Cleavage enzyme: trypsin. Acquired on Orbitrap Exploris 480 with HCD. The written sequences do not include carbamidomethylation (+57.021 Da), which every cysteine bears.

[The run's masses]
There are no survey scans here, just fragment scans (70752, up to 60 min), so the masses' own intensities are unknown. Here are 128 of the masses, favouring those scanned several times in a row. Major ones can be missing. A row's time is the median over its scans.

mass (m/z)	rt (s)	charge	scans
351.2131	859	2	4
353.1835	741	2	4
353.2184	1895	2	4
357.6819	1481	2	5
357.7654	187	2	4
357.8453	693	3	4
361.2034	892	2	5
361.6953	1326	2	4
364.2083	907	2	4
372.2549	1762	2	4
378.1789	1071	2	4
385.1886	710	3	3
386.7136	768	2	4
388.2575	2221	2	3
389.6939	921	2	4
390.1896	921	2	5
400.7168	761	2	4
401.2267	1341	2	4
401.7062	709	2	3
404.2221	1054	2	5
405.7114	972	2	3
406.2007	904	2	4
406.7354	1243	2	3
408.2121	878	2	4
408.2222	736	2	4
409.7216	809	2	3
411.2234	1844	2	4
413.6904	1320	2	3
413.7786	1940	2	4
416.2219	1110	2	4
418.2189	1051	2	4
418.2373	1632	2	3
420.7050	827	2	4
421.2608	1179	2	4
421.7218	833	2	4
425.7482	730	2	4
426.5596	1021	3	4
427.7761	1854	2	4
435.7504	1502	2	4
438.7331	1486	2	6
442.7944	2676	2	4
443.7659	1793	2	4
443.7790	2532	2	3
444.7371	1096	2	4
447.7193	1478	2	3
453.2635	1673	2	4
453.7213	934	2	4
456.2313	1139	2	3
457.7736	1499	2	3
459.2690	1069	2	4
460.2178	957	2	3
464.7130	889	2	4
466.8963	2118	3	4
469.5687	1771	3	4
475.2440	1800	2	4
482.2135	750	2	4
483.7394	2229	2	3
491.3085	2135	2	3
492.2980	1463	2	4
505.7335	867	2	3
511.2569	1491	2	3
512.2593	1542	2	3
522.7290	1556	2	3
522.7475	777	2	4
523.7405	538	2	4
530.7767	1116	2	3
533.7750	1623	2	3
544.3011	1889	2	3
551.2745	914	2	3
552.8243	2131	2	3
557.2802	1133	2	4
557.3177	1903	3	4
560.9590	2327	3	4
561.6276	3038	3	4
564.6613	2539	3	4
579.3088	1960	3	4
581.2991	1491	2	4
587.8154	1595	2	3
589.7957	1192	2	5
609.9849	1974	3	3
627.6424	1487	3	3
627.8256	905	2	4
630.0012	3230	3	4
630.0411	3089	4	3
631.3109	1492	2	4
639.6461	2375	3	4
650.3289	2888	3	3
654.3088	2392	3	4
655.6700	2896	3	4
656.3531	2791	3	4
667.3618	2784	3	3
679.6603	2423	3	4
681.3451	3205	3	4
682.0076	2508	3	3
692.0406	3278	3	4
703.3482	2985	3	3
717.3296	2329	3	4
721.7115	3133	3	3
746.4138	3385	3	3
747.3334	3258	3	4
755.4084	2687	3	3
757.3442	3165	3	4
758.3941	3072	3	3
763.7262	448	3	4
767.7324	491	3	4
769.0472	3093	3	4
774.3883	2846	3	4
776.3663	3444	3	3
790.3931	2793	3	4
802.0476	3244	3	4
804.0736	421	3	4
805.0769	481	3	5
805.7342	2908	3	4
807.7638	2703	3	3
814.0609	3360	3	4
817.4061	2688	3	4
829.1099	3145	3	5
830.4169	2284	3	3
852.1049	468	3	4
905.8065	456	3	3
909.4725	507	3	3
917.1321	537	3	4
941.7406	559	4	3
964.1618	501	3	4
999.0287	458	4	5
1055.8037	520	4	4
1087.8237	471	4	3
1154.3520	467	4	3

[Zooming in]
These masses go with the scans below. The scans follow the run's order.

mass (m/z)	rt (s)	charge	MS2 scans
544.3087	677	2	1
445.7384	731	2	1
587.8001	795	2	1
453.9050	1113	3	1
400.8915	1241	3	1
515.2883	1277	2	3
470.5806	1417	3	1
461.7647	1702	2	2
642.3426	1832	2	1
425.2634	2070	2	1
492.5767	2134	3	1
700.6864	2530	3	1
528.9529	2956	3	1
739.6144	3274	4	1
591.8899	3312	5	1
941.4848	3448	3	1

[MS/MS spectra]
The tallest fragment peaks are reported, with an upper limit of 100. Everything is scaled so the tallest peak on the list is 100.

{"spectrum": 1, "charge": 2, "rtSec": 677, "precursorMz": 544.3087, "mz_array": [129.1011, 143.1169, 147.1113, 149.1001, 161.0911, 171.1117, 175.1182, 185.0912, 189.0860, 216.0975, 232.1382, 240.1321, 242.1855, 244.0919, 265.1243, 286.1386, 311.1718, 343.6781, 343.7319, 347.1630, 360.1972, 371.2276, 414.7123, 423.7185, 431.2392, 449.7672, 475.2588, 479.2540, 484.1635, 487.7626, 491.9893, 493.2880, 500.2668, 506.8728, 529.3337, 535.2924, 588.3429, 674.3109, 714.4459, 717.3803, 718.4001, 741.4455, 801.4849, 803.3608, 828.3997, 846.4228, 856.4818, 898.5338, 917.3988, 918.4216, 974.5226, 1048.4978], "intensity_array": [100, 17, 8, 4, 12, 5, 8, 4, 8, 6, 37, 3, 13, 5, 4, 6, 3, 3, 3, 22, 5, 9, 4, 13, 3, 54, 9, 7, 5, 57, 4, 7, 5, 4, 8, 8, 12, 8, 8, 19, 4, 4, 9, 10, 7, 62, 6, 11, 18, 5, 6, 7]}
Ion assignments: 175.1182 (y1+); 232.1382 (y2+); 347.1630 (y3+); 475.2588 (y4+); 588.3429 (y5+); 717.3803 (y6+); 846.4228 (y7+); 423.7185 (y7++); 974.5226 (y8+); 487.7626 (y8++); 242.1855 (b2+); 371.2276 (b3+); 500.2668 (b4+); 741.4455 (b6+); 856.4818 (b7+); 828.3997 (y7-H2O+); 414.7123 (y7-H2O++); 479.2540 (y8-NH3++); 535.2924 (p-H2O++)
Sequences that fit: {"IKEELKN[Deamidated]GR": "99%"}

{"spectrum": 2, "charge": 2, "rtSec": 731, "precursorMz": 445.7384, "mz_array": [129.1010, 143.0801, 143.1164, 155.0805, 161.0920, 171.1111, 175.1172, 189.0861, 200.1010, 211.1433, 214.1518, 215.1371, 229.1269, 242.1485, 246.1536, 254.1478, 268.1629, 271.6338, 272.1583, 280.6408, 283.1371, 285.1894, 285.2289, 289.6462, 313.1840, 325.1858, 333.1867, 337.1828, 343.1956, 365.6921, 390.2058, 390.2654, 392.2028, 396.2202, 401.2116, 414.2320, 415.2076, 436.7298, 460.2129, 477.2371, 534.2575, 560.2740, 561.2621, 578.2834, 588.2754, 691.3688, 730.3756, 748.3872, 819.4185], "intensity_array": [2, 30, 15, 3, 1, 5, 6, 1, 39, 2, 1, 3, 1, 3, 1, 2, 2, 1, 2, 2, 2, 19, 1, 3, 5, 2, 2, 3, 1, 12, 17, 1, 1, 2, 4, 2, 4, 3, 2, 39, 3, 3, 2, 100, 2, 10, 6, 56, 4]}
Ion assignments: 175.1172 (y1+); 246.1536 (y2+); 333.1867 (y3+); 390.2058 (y4+); 477.2371 (y5+); 578.2834 (y6+); 289.6462 (y6++); 691.3688 (y7+); 748.3872 (y8+); 819.4185 (y9+); 143.0801 (b2+); 200.1010 (b3+); 313.1840 (b4+); 414.2320 (b5+); 229.1269 (y2-NH3+); 460.2129 (y5-NH3+); 560.2740 (y6-H2O+); 561.2621 (y6-NH3+); 280.6408 (y6-H2O++); 337.1828 (y7-H2O++); 730.3756 (y8-H2O+); 365.6921 (y8-H2O++); 401.2116 (y9-H2O++); 396.2202 (b5-H2O+); 285.1894 (a4+); 436.7298 (p-H2O++); 143.1164 (int GL-CO); 161.0920 (int TS-CO); 171.1111 (int GL); 189.0861 (int TS); 215.1371 (int LT); 242.1485 (int AGL); 254.1478 (int GLT-H2O); 272.1583 (int GLT); 343.1956 (int AGLT)
Sequences that fit: {"AAGLTSGSAR": "99%"}

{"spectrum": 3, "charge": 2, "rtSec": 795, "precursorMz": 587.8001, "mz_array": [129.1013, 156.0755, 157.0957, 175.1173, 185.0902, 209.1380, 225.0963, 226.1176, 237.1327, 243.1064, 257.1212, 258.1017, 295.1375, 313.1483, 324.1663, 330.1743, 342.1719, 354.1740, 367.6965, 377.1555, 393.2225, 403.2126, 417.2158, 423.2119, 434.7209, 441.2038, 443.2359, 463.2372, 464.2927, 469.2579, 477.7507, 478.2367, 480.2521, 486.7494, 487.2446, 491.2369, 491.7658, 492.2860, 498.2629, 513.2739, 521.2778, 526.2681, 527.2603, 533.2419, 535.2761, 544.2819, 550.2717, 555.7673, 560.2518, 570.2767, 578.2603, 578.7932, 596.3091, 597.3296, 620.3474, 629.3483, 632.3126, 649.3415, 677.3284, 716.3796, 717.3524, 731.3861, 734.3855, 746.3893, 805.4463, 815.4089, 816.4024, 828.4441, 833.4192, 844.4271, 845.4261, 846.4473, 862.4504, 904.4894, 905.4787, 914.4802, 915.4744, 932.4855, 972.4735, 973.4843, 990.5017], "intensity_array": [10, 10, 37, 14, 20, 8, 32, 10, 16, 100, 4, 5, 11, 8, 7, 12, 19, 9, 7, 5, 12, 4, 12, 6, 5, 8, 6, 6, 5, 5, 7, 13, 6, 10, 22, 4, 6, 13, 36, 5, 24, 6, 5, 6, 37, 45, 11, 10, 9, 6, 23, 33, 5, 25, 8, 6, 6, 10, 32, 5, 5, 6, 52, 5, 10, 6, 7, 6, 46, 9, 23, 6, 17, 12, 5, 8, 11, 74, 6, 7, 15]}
Ion assignments: 243.1064 (y2+); 342.1719 (y3+); 498.2629 (y5+); 597.3296 (y6+); 734.3855 (y7+); 367.6965 (y7++); 862.4504 (y8+); 990.5017 (y9+); 544.2819 (y10++); 185.0902 (b2+); 313.1483 (b3+); 441.2038 (b4+); 578.2603 (b5+); 677.3284 (b6+); 833.4192 (b8+); 417.2158 (b8++); 932.4855 (b9+); 535.2761 (b10++); 225.0963 (y2-H2O+); 324.1663 (y3-H2O+); 480.2521 (y5-H2O+); 716.3796 (y7-H2O+); 844.4271 (y8-H2O+); 845.4261 (y8-NH3+); 423.2119 (y8-NH3++); 973.4843 (y9-NH3+); 486.7494 (y9-H2O++); 487.2446 (y9-NH3++); 295.1375 (b3-H2O+); 560.2518 (b5-H2O+); 815.4089 (b8-H2O+); 816.4024 (b8-NH3+); 914.4802 (b9-H2O+); 526.2681 (b10-H2O++); 157.0957 (a2+); 550.2717 (a5+); 904.4894 (a9+); 578.7932 (p-H2O++); 209.1380 (int HV-CO); 226.1176 (int PQ); 237.1327 (int HV); 257.1212 (int QQ); 354.1740 (int PQQ); 393.2225 (int HVGV)
Sequences that fit: {"SPQQHVGVVHS": "99%"}

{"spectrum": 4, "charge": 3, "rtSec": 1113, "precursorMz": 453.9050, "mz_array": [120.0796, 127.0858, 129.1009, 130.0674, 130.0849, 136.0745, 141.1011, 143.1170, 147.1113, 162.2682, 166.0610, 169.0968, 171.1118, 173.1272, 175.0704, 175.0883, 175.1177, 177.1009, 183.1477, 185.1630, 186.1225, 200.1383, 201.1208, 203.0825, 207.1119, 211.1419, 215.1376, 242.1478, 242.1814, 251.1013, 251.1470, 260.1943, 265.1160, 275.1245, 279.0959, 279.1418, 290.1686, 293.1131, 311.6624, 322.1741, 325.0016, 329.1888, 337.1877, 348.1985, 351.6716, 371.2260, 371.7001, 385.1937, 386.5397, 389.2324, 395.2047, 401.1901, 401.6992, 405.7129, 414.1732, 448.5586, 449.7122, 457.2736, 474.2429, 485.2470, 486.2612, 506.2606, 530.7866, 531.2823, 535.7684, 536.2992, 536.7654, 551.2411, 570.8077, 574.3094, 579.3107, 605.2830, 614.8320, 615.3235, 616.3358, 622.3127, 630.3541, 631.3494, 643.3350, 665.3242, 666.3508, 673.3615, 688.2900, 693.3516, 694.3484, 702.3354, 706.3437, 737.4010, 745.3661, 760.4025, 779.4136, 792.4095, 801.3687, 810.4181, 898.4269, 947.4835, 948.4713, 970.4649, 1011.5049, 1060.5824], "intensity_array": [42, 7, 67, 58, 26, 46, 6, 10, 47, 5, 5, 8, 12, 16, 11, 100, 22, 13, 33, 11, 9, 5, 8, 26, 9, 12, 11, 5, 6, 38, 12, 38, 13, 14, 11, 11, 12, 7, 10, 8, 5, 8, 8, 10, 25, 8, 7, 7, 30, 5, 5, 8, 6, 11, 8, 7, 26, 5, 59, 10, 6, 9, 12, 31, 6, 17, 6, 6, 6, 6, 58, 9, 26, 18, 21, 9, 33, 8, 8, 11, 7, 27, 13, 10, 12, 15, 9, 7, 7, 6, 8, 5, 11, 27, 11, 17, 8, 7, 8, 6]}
Ion assignments: 147.1113 (y1+); 260.1943 (y2+); 389.2324 (y3+); 536.2992 (y4+); 673.3615 (y5+); 337.1877 (y5++); 810.4181 (y6+); 405.7129 (y6++); 947.4835 (y7+); 474.2429 (y7++); 1060.5824 (y8+); 530.7866 (y8++); 579.3107 (y9++); 386.5397 (y9+++); 614.8320 (y10++); 203.0825 (b2+); 129.1009 (y1-H2O+); 130.0849 (y1-NH3+); 371.2260 (y3-H2O+); 792.4095 (y6-H2O+); 570.8077 (y9-NH3++); 395.2047 (b4-H2O+); 175.0883 (a2+); 348.1985 (int PIH); 414.1732 (int HFE); 622.3127 (int PIHHH); 120.0796 (F immonium)
Sequences that fit: {"MAPIHHHFELK": "99%"}

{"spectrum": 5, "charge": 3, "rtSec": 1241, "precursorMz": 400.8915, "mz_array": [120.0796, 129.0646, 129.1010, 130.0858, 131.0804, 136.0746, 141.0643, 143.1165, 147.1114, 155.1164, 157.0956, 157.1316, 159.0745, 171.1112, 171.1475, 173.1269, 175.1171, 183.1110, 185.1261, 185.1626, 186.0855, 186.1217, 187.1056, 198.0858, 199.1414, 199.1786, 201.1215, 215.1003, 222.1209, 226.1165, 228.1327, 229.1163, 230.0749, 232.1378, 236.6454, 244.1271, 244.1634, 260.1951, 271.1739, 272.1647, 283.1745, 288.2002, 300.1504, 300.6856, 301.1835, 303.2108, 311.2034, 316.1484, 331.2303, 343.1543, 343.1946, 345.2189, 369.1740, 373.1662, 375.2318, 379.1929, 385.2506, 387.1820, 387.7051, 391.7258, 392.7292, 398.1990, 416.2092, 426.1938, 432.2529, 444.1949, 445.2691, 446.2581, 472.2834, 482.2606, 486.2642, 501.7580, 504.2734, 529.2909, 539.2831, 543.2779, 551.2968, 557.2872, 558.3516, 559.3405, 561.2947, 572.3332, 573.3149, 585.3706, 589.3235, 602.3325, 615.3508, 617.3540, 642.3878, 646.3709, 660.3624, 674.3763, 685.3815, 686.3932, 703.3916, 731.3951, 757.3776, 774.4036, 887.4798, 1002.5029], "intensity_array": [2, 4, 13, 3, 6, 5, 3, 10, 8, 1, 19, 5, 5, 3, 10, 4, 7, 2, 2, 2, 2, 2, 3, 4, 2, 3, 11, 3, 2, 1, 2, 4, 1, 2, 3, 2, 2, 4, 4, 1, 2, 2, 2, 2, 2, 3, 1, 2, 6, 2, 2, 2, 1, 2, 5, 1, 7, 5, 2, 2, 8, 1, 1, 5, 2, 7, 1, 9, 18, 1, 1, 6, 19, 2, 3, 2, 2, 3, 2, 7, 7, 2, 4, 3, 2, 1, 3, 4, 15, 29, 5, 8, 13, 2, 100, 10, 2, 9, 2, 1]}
Ion assignments: 175.1171 (y1+); 303.2108 (y2+); 432.2529 (y3+); 561.2947 (y4+); 660.3624 (y5+); 774.4036 (y6+); 387.7051 (y6++); 887.4798 (y7+); 1002.5029 (y8+); 501.7580 (y8++); 551.2968 (y9++); 199.1414 (b2+); 543.2779 (y4-H2O+); 757.3776 (y6-NH3+); 379.1929 (y6-NH3++); 171.1475 (a2+)
Sequences that fit: {"VVDLNVEEKR": "90%"}

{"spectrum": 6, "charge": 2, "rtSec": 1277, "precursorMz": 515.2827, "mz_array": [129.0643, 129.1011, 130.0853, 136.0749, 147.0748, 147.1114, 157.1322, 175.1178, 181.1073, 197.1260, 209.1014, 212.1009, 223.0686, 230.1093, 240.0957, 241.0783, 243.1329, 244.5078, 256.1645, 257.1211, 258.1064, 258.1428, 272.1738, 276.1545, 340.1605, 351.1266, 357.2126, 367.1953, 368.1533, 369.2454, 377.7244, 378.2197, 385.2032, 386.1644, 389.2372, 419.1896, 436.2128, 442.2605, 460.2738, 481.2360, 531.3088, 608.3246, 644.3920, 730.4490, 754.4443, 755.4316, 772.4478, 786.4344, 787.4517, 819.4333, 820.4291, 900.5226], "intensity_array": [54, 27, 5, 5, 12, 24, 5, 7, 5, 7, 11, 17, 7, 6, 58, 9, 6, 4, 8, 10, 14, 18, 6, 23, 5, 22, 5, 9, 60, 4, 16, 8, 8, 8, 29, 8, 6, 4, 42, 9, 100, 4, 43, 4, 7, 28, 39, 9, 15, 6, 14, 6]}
Ion assignments: 147.1114 (y1+); 276.1545 (y2+); 389.2372 (y3+); 460.2738 (y4+); 531.3088 (y5+); 644.3920 (y6+); 772.4478 (y7+); 258.1064 (b2+); 386.1644 (b3+); 129.1011 (y1-H2O+); 130.0853 (y1-NH3+); 258.1428 (y2-H2O+); 442.2605 (y4-H2O+); 754.4443 (y7-H2O+); 755.4316 (y7-NH3+); 377.7244 (y7-H2O++); 378.2197 (y7-NH3++); 240.0957 (b2-H2O+); 241.0783 (b2-NH3+); 368.1533 (b3-H2O+); 481.2360 (b4-H2O+); 230.1093 (a2+); 243.1329 (int LE); 256.1645 (int IAA); 257.1211 (int QQ); 369.2454 (int IAAL); 385.2032 (int AALE)
Sequences that fit: {"EQQIAALEK": "99%"}

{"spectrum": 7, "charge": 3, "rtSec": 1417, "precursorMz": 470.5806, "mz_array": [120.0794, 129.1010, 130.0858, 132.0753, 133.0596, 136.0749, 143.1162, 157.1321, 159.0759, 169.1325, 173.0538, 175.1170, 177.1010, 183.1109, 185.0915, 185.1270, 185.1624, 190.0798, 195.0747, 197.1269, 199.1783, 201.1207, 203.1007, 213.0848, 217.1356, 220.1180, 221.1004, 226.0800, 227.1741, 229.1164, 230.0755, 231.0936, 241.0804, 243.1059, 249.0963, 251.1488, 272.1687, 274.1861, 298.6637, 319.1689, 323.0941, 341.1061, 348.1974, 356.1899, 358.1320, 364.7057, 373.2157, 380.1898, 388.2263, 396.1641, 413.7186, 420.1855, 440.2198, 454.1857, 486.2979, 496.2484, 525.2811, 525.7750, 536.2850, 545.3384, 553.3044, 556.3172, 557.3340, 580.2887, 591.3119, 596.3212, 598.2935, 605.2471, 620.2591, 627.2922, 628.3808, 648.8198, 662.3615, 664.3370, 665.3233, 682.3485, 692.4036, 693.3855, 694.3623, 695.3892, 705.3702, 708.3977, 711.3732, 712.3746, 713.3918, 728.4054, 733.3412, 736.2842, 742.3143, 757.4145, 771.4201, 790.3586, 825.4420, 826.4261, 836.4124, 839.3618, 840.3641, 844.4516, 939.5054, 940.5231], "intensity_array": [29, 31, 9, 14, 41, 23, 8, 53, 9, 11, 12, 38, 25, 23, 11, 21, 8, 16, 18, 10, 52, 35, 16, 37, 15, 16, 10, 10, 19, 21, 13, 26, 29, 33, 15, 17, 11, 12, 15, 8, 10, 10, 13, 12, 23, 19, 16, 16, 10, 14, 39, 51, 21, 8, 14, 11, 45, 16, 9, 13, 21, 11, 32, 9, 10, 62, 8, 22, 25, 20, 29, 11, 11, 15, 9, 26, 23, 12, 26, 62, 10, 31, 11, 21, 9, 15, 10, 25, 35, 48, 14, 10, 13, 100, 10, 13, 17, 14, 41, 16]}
Ion assignments: 175.1170 (y1+); 274.1861 (y2+); 388.2263 (y3+); 525.2811 (y4+); 596.3212 (y5+); 298.6637 (y5++); 695.3892 (y6+); 348.1974 (y6++); 826.4261 (y7+); 413.7186 (y7++); 939.5054 (y8+); 591.3119 (y10++); 648.8198 (y11++); 229.1164 (b2+); 525.7750 (y9-NH3++); 454.1857 (b4-NH3+); 201.1207 (a2+); 356.1899 (int NQI); 358.1320 (int DNQ)
Sequences that fit: {"LDNQIMVAHNVR": "99%"}

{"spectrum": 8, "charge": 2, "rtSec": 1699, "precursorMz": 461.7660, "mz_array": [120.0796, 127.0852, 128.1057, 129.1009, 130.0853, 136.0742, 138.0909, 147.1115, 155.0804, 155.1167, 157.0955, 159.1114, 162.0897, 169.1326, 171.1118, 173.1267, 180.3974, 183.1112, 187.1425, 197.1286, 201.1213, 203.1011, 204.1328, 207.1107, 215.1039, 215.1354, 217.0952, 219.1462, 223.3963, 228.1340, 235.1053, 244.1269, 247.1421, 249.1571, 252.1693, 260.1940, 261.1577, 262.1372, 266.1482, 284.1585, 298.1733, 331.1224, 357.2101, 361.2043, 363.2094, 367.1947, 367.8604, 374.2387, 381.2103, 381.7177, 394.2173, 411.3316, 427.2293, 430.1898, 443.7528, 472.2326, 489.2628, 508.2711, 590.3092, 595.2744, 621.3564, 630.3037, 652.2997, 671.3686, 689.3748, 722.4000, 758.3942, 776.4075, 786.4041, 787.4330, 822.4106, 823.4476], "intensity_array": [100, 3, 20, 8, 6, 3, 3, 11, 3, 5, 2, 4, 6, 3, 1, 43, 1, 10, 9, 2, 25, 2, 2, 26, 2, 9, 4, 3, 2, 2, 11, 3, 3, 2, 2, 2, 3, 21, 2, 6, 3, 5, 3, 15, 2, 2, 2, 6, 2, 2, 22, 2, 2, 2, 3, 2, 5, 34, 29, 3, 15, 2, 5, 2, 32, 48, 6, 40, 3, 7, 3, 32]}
Ion assignments: 147.1115 (y1+); 262.1372 (y2+); 361.2043 (y3+); 508.2711 (y4+); 621.3564 (y5+); 722.4000 (y6+); 823.4476 (y7+); 201.1213 (b2+); 776.4075 (b7+); 129.1009 (y1-H2O+); 130.0853 (y1-NH3+); 244.1269 (y2-H2O+); 183.1112 (b2-H2O+); 284.1585 (b3-H2O+); 758.3942 (b7-H2O+); 173.1267 (a2+); 187.1425 (int TI-CO); 197.1286 (int TI-H2O); 203.1011 (int TT); 215.1354 (int TI); 219.1462 (int FV-CO); 247.1421 (int FV); 261.1577 (int IF); 120.0796 (F immonium)
Sequences that fit: {"VTTIFVDK": "99%"}

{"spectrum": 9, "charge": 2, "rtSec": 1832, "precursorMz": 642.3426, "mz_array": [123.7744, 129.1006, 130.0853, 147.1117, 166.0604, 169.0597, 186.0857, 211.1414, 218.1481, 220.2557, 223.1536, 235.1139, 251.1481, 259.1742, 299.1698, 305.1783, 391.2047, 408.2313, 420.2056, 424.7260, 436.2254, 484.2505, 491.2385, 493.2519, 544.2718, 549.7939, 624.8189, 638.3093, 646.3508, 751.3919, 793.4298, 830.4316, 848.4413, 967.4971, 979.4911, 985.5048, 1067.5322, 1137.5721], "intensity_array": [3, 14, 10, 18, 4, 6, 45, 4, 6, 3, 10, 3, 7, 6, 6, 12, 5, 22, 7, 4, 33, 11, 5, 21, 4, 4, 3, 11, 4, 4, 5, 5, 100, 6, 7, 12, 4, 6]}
Ion assignments: 147.1117 (y1+); 218.1481 (y2+); 305.1783 (y3+); 420.2056 (y4+); 491.2385 (y5+); 638.3093 (y6+); 751.3919 (y7+); 848.4413 (y8+); 424.7260 (y8++); 985.5048 (y9+); 493.2519 (y9++); 549.7939 (y10++); 186.0857 (b2+); 299.1698 (b3+); 436.2254 (b4+); 793.4298 (b7+); 979.4911 (b9+); 1137.5721 (b11+); 129.1006 (y1-H2O+); 130.0853 (y1-NH3+); 830.4316 (y8-H2O+); 967.4971 (y9-H2O+); 484.2505 (y9-H2O++); 169.0597 (b2-NH3+); 408.2313 (a4+); 211.1414 (int PI); 223.1536 (int IH-CO); 251.1481 (int IH); 544.2718 (int PIFAD)
Sequences that fit: {"GQIHPIFADSAK": "99%"}

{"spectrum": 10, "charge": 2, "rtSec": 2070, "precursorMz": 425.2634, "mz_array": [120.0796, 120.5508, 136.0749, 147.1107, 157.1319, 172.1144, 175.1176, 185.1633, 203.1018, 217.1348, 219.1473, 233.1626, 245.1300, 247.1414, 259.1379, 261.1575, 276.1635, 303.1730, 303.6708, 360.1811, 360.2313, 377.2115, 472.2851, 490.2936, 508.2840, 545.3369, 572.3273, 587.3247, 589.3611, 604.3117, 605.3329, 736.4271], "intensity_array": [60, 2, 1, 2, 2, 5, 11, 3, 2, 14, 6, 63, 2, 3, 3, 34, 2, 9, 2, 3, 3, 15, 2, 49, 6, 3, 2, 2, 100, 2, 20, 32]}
Ion assignments: 175.1176 (y1+); 276.1635 (y2+); 377.2115 (y3+); 490.2936 (y4+); 589.3611 (y5+); 736.4271 (y6+); 261.1575 (b2+); 259.1379 (y2-NH3+); 360.1811 (y3-NH3+); 472.2851 (y4-H2O+); 233.1626 (a2+); 203.1018 (int TT); 219.1473 (int FV-CO); 247.1414 (int FV); 120.0796 (F immonium)
Sequences that fit: {"LFVLTTR": "99%"}

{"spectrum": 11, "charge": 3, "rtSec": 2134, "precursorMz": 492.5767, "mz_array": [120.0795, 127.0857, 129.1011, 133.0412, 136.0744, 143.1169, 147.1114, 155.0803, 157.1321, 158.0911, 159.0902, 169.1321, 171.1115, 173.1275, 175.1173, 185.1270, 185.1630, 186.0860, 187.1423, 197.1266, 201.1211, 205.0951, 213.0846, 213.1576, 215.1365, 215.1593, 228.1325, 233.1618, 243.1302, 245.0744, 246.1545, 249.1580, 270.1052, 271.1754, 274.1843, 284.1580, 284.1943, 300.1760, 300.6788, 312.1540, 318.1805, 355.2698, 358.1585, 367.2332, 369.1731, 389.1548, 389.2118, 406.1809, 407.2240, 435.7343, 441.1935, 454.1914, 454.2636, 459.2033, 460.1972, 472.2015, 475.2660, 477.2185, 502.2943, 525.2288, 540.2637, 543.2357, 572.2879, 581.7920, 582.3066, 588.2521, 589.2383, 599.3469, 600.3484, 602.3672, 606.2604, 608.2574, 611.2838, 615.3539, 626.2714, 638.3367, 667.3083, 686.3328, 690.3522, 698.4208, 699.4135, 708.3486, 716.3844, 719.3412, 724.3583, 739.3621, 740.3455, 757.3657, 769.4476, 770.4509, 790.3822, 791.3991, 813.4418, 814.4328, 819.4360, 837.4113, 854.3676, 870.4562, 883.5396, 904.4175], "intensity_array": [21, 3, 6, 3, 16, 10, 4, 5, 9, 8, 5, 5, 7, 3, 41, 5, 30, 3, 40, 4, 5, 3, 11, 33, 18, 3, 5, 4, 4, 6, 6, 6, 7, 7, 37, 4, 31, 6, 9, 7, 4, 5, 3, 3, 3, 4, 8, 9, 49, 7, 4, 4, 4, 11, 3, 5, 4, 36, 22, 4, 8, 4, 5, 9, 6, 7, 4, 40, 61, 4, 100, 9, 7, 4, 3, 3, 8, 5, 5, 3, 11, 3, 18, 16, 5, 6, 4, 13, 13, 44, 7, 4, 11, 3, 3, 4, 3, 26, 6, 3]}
Ion assignments: 175.1173 (y1+); 246.1545 (y2+); 406.1809 (y3+); 477.2185 (y4+); 606.2604 (y5+); 719.3412 (y6+); 790.3822 (y7+); 904.4175 (y8+); 215.1365 (b2+); 459.2033 (b4+); 572.2879 (b5+); 686.3328 (b6+); 757.3657 (b7+); 870.4562 (b8+); 158.0911 (y1-NH3+); 389.1548 (y3-NH3+); 460.1972 (y4-NH3+); 588.2521 (y5-H2O+); 589.2383 (y5-NH3+); 197.1266 (b2-H2O+); 441.1935 (b4-H2O+); 739.3621 (b7-H2O+); 740.3455 (b7-NH3+); 187.1423 (a2+); 358.1585 (int IED); 472.2015 (int EDLN); 133.0412 (C(cam) immonium)
Sequences that fit: {"TIEDLNAIEACAR": "99%"}

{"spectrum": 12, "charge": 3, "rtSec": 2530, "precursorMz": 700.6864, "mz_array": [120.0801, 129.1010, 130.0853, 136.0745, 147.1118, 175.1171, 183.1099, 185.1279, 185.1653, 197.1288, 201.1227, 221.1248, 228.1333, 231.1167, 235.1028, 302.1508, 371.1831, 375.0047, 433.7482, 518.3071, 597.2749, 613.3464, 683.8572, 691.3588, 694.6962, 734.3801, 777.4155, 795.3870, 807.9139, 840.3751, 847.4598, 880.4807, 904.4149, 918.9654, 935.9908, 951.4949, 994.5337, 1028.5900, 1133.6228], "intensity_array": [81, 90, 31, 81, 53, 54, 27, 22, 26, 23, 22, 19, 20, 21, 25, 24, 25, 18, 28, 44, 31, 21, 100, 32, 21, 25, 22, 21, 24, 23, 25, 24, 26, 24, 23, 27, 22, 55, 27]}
Ion assignments: no ion series assigned
Sequences that fit: unidentified

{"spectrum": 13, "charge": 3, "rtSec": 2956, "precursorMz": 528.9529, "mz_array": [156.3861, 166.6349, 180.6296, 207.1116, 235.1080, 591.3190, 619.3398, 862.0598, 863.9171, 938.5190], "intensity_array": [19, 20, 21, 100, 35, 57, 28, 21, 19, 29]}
Ion assignments: 591.3190 (y5+); 938.5190 (y8+); 619.3398 (y11++); 235.1080 (b2+); 207.1116 (a2+)
Sequences that fit: {"SFLADLPHLPGVYR": "90%"}

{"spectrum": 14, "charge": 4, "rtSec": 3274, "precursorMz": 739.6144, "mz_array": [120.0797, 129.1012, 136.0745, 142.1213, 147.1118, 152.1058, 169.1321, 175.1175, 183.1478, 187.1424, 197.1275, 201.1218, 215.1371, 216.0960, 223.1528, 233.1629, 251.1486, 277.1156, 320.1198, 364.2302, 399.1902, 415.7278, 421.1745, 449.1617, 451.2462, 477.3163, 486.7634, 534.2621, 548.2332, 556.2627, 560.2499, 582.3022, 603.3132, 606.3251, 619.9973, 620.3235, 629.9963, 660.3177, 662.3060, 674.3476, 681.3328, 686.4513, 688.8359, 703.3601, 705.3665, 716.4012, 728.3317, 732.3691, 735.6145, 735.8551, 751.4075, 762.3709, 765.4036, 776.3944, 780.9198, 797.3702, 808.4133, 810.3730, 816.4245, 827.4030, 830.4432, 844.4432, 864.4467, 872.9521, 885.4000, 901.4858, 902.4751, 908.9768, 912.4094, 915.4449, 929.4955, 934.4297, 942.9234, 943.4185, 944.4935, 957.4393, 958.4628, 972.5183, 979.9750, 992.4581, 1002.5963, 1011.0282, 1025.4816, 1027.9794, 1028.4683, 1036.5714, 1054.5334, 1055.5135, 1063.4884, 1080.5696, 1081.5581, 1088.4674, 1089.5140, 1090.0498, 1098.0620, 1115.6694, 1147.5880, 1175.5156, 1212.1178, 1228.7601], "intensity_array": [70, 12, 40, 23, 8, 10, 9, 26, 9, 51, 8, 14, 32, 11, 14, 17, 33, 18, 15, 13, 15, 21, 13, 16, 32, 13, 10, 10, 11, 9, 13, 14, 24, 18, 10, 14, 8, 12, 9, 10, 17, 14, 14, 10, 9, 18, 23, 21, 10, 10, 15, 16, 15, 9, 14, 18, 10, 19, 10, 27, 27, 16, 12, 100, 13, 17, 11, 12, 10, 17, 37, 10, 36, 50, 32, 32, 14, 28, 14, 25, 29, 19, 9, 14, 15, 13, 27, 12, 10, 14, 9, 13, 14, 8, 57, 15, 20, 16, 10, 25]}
Ion assignments: 175.1175 (y1+); 660.3177 (y5+); 797.3702 (y6+); 399.1902 (y6++); 912.4094 (y7+); 1025.4816 (y8+); 620.3235 (y10++); 688.8359 (y11++); 762.3709 (y12++); 885.4000 (y14++); 942.9234 (y15++); 992.4581 (y16++); 1027.9794 (y17++); 1063.4884 (y18++); 201.1218 (b3++); 603.3132 (b5+); 716.4012 (b6+); 830.4432 (b7+); 415.7278 (b7++); 901.4858 (b8+); 451.2462 (b8++); 972.5183 (b9+); 486.7634 (b9++); 957.4393 (b17-NH3++); 674.3476 (int PFTTLN); 120.0797 (F immonium); 136.0745 (Y immonium); 943.4185 (y15++ isotope)
Sequences that fit: {"RPFTTLNAAVDDMFHTLIDHGHYQR": "99%"}

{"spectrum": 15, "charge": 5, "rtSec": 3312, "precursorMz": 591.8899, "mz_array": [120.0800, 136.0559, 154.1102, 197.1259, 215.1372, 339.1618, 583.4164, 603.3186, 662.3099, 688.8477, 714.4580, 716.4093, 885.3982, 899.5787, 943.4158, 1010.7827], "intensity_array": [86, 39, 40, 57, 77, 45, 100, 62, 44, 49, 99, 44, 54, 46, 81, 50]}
Same neutral mass as scan 14, in a different charge state. Recurring here: scan 14's b5+, b6+, y11++ and y14++.
Ion assignments: 688.8477 (y11++); 885.3982 (y14++); 603.3186 (b5+); 716.4093 (b6+); 120.0800 (F immonium)
Sequences that fit: {"RPFTTLNAAVDDMFHTLIDHGHYQR": "60%", "other": "40%"}

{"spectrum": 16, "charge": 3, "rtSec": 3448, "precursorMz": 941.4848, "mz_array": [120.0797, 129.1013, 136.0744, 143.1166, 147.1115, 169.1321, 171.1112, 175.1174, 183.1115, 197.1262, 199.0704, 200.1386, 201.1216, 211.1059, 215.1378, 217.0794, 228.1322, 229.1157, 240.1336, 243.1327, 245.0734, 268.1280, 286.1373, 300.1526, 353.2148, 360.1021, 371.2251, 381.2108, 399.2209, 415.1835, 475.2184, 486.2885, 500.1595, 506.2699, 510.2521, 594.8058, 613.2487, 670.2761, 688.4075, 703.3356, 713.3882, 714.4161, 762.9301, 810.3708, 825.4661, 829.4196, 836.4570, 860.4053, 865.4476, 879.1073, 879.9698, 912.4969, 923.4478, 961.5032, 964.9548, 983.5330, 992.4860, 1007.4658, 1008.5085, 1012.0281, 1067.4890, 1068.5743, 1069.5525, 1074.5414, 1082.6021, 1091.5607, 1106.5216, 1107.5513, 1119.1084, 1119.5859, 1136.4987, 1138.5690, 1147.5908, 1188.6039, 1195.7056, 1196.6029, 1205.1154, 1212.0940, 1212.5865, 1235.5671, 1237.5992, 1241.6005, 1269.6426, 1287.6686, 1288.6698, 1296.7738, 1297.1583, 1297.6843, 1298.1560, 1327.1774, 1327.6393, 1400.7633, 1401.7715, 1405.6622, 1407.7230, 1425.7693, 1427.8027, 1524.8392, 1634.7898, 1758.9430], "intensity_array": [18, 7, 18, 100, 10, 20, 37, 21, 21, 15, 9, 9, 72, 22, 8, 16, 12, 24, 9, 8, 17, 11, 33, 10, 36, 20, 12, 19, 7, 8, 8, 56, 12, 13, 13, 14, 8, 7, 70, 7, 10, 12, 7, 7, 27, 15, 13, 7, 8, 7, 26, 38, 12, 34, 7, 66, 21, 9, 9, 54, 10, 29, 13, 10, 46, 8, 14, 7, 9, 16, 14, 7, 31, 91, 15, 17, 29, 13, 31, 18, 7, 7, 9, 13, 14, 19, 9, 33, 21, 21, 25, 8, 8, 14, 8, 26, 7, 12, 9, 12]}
Ion assignments: 175.1174 (y1+); 688.4075 (y6+); 825.4661 (y7+); 912.4969 (y8+); 983.5330 (y9+); 1082.6021 (y10+); 1425.7693 (y13+); 713.3882 (y13++); 1524.8392 (y14+); 762.9301 (y14++); 836.4570 (y15++); 1758.9430 (y16+); 879.9698 (y16++); 961.5032 (y17++); 1012.0281 (y18++); 1068.5743 (y19++); 1205.1154 (y22++); 1269.6426 (y23++); 171.1112 (b2+); 1196.6029 (y22-NH3++); 268.1280 (b3-NH3+); 143.1166 (a2+); 197.1262 (int TL-H2O); 201.1216 (int VE-CO); 211.1059 (int VE-H2O); 215.1378 (int TL); 217.0794 (int ED-CO); 229.1157 (int VE); 245.0734 (int ED); 371.2251 (int LVAS); 120.0797 (F immonium); 136.0744 (Y immonium)
Sequences that fit: {"AVNEDGTLTYSFVETLVASHPGFIVR": "99%"}

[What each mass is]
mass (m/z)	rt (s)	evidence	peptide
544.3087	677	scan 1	IKEELKN[Deamidated]GR
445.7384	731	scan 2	AAGLTSGSAR
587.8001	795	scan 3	SPQQHVGVVHS
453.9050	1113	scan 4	MAPIHHHFELK
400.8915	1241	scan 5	VVDLNVEEKR
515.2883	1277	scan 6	EQQIAALEK
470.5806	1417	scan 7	LDNQIMVAHNVR
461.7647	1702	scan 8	VTTIFVDK
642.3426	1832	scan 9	GQIHPIFADSAK
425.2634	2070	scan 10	LFVLTTR
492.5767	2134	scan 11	TIEDLNAIEACAR
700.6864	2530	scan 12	no label
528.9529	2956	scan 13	SFLADLPHLPGVYR
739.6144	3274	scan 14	RPFTTLNAAVDDMFHTLIDHGHYQR
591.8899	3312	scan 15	RPFTTLNAAVDDMFHTLIDHGHYQR (uncertain)
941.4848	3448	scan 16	AVNEDGTLTYSFVETLVASHPGFIVR